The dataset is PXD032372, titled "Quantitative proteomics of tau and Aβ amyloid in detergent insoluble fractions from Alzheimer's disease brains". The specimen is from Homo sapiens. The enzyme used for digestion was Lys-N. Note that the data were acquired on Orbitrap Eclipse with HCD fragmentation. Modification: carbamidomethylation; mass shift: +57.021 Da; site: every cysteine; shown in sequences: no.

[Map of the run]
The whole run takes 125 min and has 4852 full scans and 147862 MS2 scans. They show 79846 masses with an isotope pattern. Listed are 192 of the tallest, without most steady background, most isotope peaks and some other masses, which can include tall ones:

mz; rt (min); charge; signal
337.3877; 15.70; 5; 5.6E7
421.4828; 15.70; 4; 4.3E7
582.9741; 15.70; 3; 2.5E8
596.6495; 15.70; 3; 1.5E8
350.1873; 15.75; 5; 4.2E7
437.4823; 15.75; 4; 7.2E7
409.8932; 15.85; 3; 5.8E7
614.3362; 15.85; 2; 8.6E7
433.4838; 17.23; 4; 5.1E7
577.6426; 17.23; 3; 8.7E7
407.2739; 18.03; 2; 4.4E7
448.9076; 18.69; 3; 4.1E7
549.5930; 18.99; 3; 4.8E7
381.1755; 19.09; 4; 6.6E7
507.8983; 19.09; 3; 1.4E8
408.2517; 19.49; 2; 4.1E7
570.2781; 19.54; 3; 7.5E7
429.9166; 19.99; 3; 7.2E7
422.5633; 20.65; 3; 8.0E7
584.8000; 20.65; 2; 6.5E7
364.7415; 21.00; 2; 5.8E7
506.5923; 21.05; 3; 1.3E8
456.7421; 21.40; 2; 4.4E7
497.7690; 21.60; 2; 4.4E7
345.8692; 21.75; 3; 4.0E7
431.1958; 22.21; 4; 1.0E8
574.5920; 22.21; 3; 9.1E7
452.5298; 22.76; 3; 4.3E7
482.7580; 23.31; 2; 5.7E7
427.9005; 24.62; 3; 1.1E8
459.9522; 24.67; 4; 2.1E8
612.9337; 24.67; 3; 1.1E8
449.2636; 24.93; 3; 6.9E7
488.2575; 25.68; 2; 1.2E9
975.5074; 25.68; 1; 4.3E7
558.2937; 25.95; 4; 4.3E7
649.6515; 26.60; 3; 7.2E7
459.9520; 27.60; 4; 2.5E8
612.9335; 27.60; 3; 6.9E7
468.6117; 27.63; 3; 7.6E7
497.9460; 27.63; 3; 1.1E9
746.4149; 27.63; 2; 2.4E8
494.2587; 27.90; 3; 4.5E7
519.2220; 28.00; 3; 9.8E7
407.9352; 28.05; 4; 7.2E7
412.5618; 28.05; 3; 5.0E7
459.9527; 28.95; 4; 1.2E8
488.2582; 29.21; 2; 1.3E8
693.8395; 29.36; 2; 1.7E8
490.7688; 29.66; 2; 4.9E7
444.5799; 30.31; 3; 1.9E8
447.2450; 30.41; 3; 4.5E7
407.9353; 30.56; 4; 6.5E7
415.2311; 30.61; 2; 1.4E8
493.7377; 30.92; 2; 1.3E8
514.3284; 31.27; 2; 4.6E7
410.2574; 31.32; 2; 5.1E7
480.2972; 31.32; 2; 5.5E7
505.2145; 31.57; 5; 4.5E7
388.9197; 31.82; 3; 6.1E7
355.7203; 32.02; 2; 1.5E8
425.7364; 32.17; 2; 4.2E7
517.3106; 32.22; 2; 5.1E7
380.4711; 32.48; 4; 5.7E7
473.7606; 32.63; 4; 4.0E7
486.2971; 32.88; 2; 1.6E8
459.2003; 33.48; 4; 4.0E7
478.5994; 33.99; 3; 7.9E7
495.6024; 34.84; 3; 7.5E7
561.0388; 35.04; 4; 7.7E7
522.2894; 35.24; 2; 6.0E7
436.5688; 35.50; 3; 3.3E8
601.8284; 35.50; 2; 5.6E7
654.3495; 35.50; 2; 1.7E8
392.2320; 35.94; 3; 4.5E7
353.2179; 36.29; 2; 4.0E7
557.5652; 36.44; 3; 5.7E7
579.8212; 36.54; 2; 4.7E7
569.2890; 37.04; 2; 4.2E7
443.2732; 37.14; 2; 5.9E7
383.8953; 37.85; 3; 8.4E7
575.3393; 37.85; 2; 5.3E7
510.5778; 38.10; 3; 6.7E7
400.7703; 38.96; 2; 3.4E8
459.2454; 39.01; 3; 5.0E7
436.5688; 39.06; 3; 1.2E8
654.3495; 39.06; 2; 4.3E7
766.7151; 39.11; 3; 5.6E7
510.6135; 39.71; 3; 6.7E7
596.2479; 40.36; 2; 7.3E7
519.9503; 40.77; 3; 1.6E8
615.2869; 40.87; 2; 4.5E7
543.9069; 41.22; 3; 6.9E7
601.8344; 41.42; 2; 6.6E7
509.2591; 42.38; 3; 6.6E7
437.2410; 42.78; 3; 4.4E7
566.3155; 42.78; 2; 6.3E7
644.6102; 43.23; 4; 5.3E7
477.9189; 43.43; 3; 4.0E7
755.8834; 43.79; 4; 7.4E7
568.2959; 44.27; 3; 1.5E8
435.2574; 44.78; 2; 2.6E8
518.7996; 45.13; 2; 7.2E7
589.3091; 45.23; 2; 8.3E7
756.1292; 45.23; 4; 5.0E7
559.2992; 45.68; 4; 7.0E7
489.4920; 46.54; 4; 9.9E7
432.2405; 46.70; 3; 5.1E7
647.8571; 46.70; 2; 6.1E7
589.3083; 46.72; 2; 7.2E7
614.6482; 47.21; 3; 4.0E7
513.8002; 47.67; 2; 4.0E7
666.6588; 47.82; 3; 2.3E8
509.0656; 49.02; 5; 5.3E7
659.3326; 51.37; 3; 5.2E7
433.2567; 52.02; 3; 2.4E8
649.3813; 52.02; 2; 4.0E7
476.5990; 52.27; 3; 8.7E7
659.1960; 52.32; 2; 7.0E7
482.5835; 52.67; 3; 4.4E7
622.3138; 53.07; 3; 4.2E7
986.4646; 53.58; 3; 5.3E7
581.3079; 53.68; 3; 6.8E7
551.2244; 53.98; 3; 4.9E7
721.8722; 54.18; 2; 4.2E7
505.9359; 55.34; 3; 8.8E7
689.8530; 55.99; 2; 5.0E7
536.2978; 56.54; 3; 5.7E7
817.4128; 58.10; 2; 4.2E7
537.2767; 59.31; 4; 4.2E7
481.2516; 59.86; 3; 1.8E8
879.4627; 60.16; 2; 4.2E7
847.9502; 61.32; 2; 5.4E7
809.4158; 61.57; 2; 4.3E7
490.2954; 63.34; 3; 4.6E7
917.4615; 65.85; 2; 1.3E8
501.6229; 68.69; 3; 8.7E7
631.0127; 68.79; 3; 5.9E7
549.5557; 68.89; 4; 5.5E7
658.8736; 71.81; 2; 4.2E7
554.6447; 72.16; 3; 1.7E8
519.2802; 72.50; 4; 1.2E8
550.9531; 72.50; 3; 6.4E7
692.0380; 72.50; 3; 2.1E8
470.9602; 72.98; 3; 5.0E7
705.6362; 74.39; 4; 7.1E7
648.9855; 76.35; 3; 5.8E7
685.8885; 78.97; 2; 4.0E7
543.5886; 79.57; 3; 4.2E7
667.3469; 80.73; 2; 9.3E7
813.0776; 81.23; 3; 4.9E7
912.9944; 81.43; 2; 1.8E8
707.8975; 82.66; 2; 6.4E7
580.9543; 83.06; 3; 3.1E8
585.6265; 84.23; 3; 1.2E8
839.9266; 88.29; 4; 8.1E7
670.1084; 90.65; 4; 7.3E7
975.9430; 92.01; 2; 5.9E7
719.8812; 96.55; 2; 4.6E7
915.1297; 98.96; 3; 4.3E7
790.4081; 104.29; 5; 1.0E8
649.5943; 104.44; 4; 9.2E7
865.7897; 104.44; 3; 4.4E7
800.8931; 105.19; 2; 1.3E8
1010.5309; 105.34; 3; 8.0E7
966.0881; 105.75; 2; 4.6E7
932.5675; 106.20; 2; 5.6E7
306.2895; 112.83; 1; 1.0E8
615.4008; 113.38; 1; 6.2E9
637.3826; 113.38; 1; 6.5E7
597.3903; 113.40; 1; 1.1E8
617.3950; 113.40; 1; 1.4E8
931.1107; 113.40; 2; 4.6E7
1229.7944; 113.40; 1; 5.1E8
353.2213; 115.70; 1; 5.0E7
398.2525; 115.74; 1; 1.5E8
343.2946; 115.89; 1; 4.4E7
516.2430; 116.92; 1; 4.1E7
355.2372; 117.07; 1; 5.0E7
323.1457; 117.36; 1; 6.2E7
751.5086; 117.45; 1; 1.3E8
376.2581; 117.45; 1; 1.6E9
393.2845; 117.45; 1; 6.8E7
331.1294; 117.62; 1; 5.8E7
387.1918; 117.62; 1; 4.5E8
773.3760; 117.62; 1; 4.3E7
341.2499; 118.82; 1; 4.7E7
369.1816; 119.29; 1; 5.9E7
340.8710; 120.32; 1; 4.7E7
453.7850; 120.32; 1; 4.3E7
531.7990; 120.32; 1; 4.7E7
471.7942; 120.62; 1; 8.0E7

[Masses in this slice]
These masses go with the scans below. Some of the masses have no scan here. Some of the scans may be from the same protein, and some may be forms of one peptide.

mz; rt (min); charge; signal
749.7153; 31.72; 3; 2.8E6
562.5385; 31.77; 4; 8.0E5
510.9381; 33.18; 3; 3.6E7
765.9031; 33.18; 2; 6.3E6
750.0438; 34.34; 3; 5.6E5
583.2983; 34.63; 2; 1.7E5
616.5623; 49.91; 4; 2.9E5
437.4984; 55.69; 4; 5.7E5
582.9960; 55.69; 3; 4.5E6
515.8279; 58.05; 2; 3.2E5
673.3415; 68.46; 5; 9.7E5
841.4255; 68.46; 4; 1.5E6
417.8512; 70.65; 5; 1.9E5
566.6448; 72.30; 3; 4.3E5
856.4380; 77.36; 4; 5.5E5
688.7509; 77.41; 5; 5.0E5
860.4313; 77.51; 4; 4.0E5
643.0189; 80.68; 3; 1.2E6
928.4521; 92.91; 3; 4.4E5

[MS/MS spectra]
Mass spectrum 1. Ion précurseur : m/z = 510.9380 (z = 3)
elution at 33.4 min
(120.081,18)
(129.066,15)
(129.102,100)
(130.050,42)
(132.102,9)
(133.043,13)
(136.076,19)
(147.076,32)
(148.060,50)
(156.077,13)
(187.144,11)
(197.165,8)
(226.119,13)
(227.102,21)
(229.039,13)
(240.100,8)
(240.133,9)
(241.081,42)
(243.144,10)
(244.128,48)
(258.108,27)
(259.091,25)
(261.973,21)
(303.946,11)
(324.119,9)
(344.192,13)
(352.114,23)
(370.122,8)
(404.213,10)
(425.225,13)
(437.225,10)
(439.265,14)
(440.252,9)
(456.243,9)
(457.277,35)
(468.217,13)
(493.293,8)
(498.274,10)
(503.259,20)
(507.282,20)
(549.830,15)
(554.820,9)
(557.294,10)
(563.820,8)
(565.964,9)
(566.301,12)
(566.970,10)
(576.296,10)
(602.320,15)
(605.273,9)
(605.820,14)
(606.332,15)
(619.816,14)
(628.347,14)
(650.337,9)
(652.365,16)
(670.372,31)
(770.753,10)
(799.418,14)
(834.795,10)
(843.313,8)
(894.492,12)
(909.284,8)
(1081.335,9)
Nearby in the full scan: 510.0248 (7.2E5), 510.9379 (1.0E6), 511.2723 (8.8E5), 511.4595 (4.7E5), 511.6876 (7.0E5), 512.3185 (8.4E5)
Identified fragments:
148.06 y1
130.05 y1-H2O
457.28 b4
670.37 internal PTKETI
258.11 y2-H2O
259.09 y2-NH3
507.28 b9^2
439.27 b4-H2O
628.35 b11^2
226.12 b2-NH3
344.19 b3
894.49 b8-H2O
498.27 b9-H2O^2
243.14 b2
557.29 internal PTKET
440.25 b4-NH3
456.24 internal PTKE
554.82 b10-H2O^2
563.82 b10^2
Peptide call: KNTLPTKETIEQE (99%)
Protein: Thymosin beta-10 (TMSB10, P63313)

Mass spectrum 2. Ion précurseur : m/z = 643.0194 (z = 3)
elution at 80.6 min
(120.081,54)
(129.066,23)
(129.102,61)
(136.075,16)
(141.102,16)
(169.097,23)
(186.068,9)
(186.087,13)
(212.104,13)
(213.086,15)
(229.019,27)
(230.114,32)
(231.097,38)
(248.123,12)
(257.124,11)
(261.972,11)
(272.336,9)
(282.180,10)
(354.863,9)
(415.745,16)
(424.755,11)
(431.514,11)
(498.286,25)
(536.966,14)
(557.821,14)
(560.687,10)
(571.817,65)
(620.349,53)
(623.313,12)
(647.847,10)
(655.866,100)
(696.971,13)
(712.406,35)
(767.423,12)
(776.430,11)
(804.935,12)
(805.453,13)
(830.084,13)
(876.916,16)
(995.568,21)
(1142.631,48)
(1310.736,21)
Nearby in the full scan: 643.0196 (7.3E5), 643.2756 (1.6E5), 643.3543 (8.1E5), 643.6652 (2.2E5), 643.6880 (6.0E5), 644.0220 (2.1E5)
Identified fragments:
655.87 b12^2
571.82 b10^2
120.08 imm. F
620.35 b11^2
1142.63 b10
231.10 y2-NH3
712.41 b13^2
230.11 y2-H2O
498.29 b9^2
129.07 internal GA
169.10 internal PA
995.57 b9
1310.74 b12
415.75 b8-H2O^2
141.10 internal PA-CO
186.09 internal QG
804.94 b15^2
767.42 b14-H2O^2
248.12 y2
424.76 b8^2
776.43 b14^2
257.12 internal QGA
282.18 internal PAL
Peptide call: KPALLHSTFFPALQGAQT (99%)
Protein: Tryptophan--tRNA ligase, cytoplasmic (WARS1, P23381)

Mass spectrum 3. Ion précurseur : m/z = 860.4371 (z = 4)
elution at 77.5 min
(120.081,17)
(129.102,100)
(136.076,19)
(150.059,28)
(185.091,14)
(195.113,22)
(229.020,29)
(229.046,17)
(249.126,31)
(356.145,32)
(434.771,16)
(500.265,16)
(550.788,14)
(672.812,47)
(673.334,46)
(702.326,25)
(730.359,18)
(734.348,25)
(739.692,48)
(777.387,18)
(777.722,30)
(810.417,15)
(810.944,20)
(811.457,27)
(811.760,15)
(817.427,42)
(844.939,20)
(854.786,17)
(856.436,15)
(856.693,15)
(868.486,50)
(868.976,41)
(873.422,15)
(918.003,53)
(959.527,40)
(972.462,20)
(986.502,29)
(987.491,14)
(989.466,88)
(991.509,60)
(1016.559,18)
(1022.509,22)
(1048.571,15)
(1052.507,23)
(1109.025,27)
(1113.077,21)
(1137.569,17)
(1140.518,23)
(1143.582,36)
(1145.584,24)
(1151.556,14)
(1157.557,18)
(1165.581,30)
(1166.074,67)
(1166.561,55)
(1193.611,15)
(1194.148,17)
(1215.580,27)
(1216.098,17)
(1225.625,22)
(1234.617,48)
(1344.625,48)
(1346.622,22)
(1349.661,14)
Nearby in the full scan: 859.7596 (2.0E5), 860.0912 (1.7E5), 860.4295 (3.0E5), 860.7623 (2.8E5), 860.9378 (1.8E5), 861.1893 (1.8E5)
Identified fragments:
989.47 b9
991.51 y16^2
918.00 y15^2
868.49 y14^2
1344.63 b12
672.81 b12^2
817.43 y20^3
959.53 y16-CH4SO^2
356.15 internal EPE
1215.58 b11
1225.63 y20^2
810.94 y13^2
120.08 imm. F
434.77 y7^2
Peptide call: KLNFNGEGEPEELM[Oxidation]VDNWRPAQPLKNRQI (90%)
Protein: Carbonic anhydrase 2 (CA2, P00918)

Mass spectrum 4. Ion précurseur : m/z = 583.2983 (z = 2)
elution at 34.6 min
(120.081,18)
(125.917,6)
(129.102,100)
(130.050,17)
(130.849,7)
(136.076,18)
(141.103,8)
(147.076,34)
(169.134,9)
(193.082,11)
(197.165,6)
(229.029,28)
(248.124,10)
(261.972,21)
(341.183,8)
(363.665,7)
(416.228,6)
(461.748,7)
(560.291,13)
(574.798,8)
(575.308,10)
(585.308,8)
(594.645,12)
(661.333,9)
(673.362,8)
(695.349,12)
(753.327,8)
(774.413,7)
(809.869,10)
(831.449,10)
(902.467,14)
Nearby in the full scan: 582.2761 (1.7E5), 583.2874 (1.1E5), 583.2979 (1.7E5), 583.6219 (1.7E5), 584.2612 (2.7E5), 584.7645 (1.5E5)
Identified fragments:
902.47 b9
560.29 b5
193.08 y2
831.45 b8
661.33 b6
774.41 b7
416.23 b8^2
Peptide call: KCIGTTLGAASS (99%)
Protein: Maestro heat-like repeat-containing protein family member 1 (MROH1, Q8NDA8)

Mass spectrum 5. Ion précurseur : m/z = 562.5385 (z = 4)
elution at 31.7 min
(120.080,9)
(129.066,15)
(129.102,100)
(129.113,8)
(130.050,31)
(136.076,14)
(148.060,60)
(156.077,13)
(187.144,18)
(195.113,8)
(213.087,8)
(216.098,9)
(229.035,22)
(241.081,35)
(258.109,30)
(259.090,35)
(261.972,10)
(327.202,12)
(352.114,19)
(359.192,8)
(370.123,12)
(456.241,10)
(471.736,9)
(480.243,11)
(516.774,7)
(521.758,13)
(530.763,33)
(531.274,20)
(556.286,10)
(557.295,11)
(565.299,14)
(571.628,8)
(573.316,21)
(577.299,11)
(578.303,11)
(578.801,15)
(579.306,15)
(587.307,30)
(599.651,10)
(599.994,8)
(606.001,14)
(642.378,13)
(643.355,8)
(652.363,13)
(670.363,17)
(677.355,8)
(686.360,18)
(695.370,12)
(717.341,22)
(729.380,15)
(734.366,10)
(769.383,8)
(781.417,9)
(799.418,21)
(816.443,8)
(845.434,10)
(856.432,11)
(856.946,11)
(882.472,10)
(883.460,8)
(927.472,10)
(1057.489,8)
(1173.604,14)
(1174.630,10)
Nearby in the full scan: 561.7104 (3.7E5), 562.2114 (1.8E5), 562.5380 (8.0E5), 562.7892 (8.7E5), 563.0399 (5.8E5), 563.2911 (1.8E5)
Identified fragments:
148.06 y1
259.09 y2-NH3
530.76 b9^2
130.05 y1-H2O
587.31 b10^2
258.11 y2-H2O
717.34 b6
686.36 b12^2
579.31 b10-NH3^2 isotope
578.80 b10-NH3^2
1173.60 b10
521.76 b9-H2O^2
327.20 internal PTK
578.30 b10-H2O^2
480.24 b8^2
557.30 internal PTKET
577.30 b15^3
856.43 b15-H2O^2
856.95 b15-NH3^2
845.43 b7
456.24 internal PTKE
471.74 b8-NH3^2
359.19 b3
1057.49 y9-NH3
677.36 b12-H2O^2
Peptide call: KTETQEKNTLPTKETIEQE (99%)
Protein: Thymosin beta-10 (TMSB10, P63313)

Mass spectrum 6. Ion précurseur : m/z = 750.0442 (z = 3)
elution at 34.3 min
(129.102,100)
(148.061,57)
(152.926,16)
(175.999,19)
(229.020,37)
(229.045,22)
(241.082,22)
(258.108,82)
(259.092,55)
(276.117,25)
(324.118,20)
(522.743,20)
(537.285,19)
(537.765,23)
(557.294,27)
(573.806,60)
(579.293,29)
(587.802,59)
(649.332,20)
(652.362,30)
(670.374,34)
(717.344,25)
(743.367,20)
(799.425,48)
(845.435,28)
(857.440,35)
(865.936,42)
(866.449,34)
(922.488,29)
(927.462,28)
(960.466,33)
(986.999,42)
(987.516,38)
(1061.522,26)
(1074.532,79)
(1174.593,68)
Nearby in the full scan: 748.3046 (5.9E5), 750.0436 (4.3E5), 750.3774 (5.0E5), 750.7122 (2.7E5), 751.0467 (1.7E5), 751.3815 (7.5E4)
Compared with scan 5, this peptide measures about 0.99 Da heavier. The peaks in common include scan 5's b6, b7 and y1. Moved by the same mass, divided by the ion's charge: scan 5's b10 to 1174.59, b10^2 to 587.80.
Identified fragments:
258.11 y2-H2O
1074.53 y9
1174.59 b10
587.80 b10^2
148.06 y1
259.09 y2-NH3
987.00 b17^2
865.94 b15^2
857.44 b15-NH3^2
670.37 internal PTKETI
960.47 b8
922.49 b16^2
579.29 b10-NH3^2
845.44 b7
557.29 internal PTKET
1061.52 b9
717.34 b6
276.12 y2
537.77 y9^2
522.74 b9-NH3^2
Peptide call: KTETQEKN[Deamidated]TLPTKETIEQE (98%)
Protein: Thymosin beta-10 (TMSB10, P63313)

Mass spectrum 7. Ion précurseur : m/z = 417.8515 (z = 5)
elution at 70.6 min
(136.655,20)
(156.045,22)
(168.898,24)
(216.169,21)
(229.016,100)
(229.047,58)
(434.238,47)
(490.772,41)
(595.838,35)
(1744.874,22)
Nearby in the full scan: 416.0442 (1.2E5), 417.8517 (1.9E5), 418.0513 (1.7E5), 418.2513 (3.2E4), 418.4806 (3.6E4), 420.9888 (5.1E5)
Identified fragments:
434.24 y7^2
490.77 y8^2
595.84 y10^2
Peptide call: KALIEVLQPLIAEHQARR (60%); alternatively other (40%)
Protein: Tryptophan--tRNA ligase, cytoplasmic (WARS1, P23381), if the peptide is right

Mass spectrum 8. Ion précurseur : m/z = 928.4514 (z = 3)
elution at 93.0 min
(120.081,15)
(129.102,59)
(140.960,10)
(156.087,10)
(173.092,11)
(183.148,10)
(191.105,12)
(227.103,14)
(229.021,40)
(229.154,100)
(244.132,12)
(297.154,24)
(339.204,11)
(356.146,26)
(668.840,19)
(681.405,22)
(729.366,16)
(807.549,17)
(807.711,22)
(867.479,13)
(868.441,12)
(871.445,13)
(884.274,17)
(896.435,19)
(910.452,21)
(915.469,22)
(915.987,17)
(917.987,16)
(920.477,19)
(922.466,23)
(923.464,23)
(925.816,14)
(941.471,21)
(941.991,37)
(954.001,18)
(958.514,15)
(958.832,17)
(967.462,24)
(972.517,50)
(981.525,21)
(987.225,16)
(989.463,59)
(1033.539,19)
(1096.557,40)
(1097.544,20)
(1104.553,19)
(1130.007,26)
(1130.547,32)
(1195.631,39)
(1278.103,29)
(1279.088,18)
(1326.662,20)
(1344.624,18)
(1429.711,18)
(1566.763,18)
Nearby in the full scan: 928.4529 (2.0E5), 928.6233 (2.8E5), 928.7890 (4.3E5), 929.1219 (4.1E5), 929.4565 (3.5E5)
Identified fragments:
229.15 y2
989.46 b9
1096.56 y9
1195.63 y10
1278.10 b22^2
1130.01 b19^2
356.15 internal EPE
297.15 internal PAQ
922.47 prec-H2O^3
681.41 y6
981.53 y8
1326.66 y11
1344.62 b12
120.08 imm. F
867.48 y7
339.20 b3-NH3
Peptide call: KLNFNGEGEPEELMVDNWRPAQPL (90%)
Protein: Carbonic anhydrase 2 (CA2, P00918)

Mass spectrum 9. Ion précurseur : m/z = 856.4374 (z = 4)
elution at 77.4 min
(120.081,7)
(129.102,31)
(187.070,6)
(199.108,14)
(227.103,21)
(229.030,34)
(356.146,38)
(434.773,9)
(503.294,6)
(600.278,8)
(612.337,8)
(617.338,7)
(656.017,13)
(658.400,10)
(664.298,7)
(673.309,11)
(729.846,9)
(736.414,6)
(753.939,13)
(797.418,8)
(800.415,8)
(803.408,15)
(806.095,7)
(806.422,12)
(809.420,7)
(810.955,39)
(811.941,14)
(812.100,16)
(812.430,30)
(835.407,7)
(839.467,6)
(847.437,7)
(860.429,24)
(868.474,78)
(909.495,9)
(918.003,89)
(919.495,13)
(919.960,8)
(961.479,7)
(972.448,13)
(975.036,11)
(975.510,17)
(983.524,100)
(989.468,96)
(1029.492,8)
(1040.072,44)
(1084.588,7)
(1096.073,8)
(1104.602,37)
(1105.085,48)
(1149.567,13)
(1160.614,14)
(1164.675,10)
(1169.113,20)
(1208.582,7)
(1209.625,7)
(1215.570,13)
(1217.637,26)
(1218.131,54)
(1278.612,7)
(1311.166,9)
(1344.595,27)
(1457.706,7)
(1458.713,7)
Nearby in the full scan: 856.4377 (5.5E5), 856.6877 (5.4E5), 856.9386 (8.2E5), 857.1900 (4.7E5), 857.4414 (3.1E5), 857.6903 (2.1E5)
Compared with scan 3, the neutral mass is about 16.00 Da lighter. Recurring here: that scan's b9, b11, y7^2, y13^2, y14^2 and y15^2. Moved by the same mass, divided by the ion's charge: that scan's y16^2 to 983.52, y20^2 to 1217.64, y20^3 to 812.10.
Identified fragments:
983.52 y16^2
989.47 b9
918.00 y15^2
868.47 y14^2
1218.13 y20^2 isotope
1040.07 y17^2
810.96 y13^2
356.15 internal EPE
1104.60 y18^2
812.43 y20^3 isotope
1344.60 b12
1217.64 y20^2
860.43 b8
227.10 internal EP
1169.11 y19^2
812.10 y20^3
803.41 b7
199.11 internal EP-CO
1160.61 y19-NH3^2
753.94 y12^2
972.45 b9-NH3
656.02 y16^3
1215.57 b11
658.40 y5
1164.68 y10
434.77 y7^2
909.50 y15-NH3^2
1096.07 y18-NH3^2
612.34 y15^3
961.48 a9
1458.71 b13 isotope
617.34 b5
1457.71 b13
120.08 imm. F
835.41 b15-H2O^2
664.30 b12-NH3^2
503.29 b4
187.07 internal GE
Peptide call: KLNFNGEGEPEELMVDNWRPAQPLKNRQI (99%)
Protein: Carbonic anhydrase 2 (CA2, P00918)

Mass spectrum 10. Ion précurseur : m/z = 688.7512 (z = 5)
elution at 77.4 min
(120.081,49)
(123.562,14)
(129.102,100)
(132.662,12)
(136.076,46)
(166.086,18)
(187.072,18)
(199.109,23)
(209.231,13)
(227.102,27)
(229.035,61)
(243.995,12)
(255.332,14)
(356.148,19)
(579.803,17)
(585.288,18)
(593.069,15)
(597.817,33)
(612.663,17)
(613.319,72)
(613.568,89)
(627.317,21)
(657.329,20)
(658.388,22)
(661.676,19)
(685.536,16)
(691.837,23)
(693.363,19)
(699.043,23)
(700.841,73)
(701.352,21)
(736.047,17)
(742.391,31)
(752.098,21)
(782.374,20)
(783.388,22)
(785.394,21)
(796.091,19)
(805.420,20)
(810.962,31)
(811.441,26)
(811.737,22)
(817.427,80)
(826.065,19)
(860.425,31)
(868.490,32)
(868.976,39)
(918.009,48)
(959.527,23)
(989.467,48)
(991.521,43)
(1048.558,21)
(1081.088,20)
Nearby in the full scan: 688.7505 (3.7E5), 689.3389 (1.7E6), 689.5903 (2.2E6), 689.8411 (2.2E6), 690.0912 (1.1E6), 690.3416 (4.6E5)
Identified fragments:
817.43 y20^3
120.08 imm. F
918.01 y15^2
989.47 b9
991.52 y16^2
810.96 y13^2
860.43 b8
959.53 y16-CH4SO^2
699.04 y17^3
658.39 y5
785.39 b7-H2O
657.33 b6-NH3
Peptide call: KLNFNGEGEPEELM[Oxidation]VDNWRPAQPLKNRQI as its M+1 isotope (90%)
Protein: Carbonic anhydrase 2 (CA2, P00918)

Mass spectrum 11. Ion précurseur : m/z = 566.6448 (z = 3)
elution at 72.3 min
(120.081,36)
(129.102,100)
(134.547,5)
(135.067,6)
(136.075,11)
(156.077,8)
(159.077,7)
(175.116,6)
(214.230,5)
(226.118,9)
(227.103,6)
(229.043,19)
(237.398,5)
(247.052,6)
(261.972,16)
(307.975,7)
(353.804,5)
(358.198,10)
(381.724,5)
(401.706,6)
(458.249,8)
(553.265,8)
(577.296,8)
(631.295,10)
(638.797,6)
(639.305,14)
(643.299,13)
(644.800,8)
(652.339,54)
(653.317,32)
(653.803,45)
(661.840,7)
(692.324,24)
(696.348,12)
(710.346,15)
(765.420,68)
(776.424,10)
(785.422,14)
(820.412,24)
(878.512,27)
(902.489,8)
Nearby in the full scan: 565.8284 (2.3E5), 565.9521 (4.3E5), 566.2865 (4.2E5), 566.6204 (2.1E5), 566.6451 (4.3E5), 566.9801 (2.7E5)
Identified fragments:
765.42 y7
652.34 y6
120.08 imm. F
878.51 y8
692.32 b6
820.41 b7
785.42 y14^2
136.08 imm. Y
776.42 y14-H2O^2
577.30 b5
553.27 y5
458.25 b8-H2O^2
401.71 b7-H2O^2
Peptide call: KGIDYDKLIVRFGSS (99%)
Protein: Tryptophan--tRNA ligase, cytoplasmic (WARS1, P23381)

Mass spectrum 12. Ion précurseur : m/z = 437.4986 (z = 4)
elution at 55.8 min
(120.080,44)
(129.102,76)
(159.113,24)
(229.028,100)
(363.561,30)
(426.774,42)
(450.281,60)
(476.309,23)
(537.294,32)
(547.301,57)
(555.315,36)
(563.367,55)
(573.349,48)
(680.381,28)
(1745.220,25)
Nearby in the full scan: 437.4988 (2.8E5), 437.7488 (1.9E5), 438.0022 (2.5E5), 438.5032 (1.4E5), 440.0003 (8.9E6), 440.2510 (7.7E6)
Identified fragments:
450.28 y3
547.30 y9^2
563.37 y4
120.08 imm. F
555.32 b5
537.29 b5-H2O
Peptide call: KEPISVSSEQVLKFR (90%)
Protein: Carbonic anhydrase 2 (CA2, P00918)

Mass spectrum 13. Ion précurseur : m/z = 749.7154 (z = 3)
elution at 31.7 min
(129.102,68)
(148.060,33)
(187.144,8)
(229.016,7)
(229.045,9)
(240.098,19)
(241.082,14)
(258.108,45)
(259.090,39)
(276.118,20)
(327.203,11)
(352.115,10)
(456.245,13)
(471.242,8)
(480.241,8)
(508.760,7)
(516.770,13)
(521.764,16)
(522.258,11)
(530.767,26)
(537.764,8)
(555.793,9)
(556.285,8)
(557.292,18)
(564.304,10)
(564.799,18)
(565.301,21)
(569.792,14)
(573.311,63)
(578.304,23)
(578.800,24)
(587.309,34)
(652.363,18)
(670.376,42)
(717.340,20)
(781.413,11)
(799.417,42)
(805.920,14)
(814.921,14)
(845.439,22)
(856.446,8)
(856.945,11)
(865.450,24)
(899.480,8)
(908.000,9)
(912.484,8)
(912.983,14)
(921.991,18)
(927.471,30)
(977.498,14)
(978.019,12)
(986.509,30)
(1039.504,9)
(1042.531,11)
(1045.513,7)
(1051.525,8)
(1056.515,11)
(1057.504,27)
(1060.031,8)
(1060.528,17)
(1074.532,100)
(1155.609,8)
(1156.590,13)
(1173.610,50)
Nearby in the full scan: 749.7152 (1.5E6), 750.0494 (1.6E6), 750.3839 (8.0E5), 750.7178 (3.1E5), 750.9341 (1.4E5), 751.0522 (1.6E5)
The same neutral mass as scan 5, at another charge and at about the same time. Recurring here: scan 5's b6, b7, b8^2, b9^2, b10, b10^2 and y1.
Identified fragments:
1074.53 y9
1173.61 b10
258.11 y2-H2O
670.38 internal PTKETI
259.09 y2-NH3
587.31 b10^2
148.06 y1
986.51 b17^2
1057.50 y9-NH3
530.77 b9^2
865.45 b15^2
578.80 b10-NH3^2
578.30 b10-H2O^2
845.44 b7
717.34 b6
276.12 y2
921.99 b16^2
557.29 internal PTKET
1060.53 b9
521.76 b9-H2O^2
977.50 b17-H2O^2
814.92 b14^2
912.98 b16-H2O^2
805.92 b14-H2O^2
1156.59 b10-NH3
456.25 internal PTKE
856.95 b15-NH3^2
522.26 b9-NH3^2
1056.52 y9-H2O
327.20 internal PTK
471.24 b8-H2O^2
480.24 b8^2
1060.03 y18^2
537.76 y9^2
1155.61 b10-H2O
856.45 b15-H2O^2
Peptide call: KTETQEKNTLPTKETIEQE (99%)
Protein: Thymosin beta-10 (TMSB10, P63313)

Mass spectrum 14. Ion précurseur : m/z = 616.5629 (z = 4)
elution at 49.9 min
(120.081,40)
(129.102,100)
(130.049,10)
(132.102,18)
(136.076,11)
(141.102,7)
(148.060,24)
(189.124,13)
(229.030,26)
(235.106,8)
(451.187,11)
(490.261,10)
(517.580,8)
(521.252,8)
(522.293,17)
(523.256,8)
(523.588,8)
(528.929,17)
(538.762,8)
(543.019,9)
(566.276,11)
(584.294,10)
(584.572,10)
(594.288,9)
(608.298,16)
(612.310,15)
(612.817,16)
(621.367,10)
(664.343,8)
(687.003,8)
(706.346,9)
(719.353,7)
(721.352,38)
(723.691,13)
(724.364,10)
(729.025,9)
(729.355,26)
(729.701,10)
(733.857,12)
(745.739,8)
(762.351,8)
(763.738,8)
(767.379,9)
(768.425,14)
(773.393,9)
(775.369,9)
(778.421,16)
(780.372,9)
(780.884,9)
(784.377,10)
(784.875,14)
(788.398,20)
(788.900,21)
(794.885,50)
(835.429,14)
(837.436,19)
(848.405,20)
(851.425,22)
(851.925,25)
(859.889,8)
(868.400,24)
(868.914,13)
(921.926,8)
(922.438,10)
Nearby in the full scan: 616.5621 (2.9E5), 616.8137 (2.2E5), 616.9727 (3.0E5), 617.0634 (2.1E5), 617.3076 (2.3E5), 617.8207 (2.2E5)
Identified fragments:
120.08 imm. F
851.93 y14-NH3^2
851.43 y14-H2O^2
848.41 b15^2
132.10 y1
522.29 y4
612.82 b11^2 isotope
612.31 b11^2
768.43 y6
784.88 b14^2 isotope
733.86 b13^2
784.38 b14^2
621.37 y5
490.26 y8-H2O^2
729.03 b19^3
775.37 b14-H2O^2
523.59 b14^3 isotope
523.26 b14^3
Peptide call: KEGTKEAHDRAENTQFVKDFL (90%)
Protein: Heme oxygenase 2 (HMOX2, P30519)

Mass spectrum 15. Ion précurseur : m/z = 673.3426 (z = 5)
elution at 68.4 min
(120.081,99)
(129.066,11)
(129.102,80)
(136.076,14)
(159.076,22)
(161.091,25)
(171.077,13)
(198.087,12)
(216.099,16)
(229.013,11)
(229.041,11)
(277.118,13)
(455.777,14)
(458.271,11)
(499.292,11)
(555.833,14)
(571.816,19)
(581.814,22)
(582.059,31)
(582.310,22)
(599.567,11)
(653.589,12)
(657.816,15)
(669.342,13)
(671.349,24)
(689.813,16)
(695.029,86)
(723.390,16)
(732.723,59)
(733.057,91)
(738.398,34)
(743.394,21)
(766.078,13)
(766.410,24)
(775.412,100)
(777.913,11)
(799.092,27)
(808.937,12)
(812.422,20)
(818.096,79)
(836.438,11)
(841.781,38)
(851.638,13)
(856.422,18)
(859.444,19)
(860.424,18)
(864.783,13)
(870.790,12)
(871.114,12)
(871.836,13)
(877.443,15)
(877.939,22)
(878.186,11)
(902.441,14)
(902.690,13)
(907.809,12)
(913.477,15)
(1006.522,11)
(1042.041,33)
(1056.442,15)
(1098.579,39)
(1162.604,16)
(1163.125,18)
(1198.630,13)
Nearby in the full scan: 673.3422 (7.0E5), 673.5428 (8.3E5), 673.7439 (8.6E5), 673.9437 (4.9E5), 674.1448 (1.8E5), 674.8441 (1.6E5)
Identified fragments:
775.41 b20^3
120.08 imm. F
733.06 b19^3 isotope
695.03 b18^3
818.10 b22^3
732.72 b19^3
1098.58 b19^2
841.78 b23^3
1042.04 b18^2
799.09 b21^3
161.09 y2
671.35 b17^3
159.08 internal AS
1162.60 b20^2
216.10 internal SQ
555.83 b9^2
277.12 internal FE
870.79 b24^3
198.09 internal SQ-H2O
129.07 internal AG
499.29 b8^2
1006.52 b17^2
Peptide call: KVLERDQKLSELDDRADALQAGASQFETSAA (90%)
Protein: Vesicle-associated membrane protein 2 (VAMP2, P63027) (or a close relative)

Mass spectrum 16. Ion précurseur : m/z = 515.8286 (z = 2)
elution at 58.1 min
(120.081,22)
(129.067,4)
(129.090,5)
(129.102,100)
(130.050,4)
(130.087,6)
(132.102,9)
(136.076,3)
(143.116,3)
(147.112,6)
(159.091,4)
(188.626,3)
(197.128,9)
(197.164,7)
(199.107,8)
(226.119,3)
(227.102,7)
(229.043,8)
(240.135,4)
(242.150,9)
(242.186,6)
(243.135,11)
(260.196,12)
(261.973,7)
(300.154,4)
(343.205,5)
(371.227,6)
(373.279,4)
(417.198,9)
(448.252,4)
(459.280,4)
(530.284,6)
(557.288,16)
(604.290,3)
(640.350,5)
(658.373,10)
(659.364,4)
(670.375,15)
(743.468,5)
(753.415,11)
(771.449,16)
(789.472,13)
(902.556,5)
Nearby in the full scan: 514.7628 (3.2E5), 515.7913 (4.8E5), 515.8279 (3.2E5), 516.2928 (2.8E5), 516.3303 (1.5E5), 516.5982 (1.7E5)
Identified fragments:
771.45 b7
789.47 y7
260.20 y2
658.37 b6
132.10 y1
242.19 b2
343.21 y6-NH3^2
902.56 y8
743.47 a7
373.28 y3
Peptide call: KISSLEIKL (99%)
Protein: Coiled-coil domain-containing protein 91 (CCDC91, Q7Z6B0)

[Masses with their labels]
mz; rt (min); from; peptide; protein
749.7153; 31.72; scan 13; KTETQEKNTLPTKETIEQE; TMSB10
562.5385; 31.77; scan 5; KTETQEKNTLPTKETIEQE; TMSB10
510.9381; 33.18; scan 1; KNTLPTKETIEQE; TMSB10
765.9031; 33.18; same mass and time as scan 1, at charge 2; KNTLPTKETIEQE; TMSB10
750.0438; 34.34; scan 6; KTETQEKN[Deamidated]TLPTKETIEQE; TMSB10
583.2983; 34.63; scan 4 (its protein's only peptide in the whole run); KCIGTTLGAASS; MROH1 (rests on one peptide)
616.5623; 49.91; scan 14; KEGTKEAHDRAENTQFVKDFL; HMOX2
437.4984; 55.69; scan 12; KEPISVSSEQVLKFR; CA2
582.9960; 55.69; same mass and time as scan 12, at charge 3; KEPISVSSEQVLKFR; CA2
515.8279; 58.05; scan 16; KISSLEIKL; CCDC91
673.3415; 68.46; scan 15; KVLERDQKLSELDDRADALQAGASQFETSAA; VAMP2 (or a close relative)
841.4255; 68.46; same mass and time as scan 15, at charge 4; KVLERDQKLSELDDRADALQAGASQFETSAA; VAMP2 (or a close relative)
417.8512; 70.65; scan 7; KALIEVLQPLIAEHQARR (uncertain); WARS1, if the peptide is right
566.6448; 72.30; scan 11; KGIDYDKLIVRFGSS; WARS1
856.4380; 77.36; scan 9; KLNFNGEGEPEELMVDNWRPAQPLKNRQI; CA2
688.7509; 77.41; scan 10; KLNFNGEGEPEELM[Oxidation]VDNWRPAQPLKNRQI as its M+1 isotope; CA2
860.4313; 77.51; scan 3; KLNFNGEGEPEELM[Oxidation]VDNWRPAQPLKNRQI; CA2
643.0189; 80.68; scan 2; KPALLHSTFFPALQGAQT; WARS1
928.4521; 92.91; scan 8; KLNFNGEGEPEELMVDNWRPAQPL; CA2

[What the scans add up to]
- Scans 1, 5, 6 and 13: 2 peptides of Thymosin beta-10 (TMSB10, P63313). These scans cover residues 20-38 of its 44 residues.
- Scans 2 and 11: 2 peptides of Tryptophan--tRNA ligase, cytoplasmic (WARS1, P23381). These scans cover residues 96-110 and 331-348 of its 471 residues. Scan 7 may belong here too.
- Scans 3, 8, 9, 10 and 12: 3 peptides of Carbonic anhydrase 2 (CA2, P00918). These scans cover residues 212-255 of its 260 residues.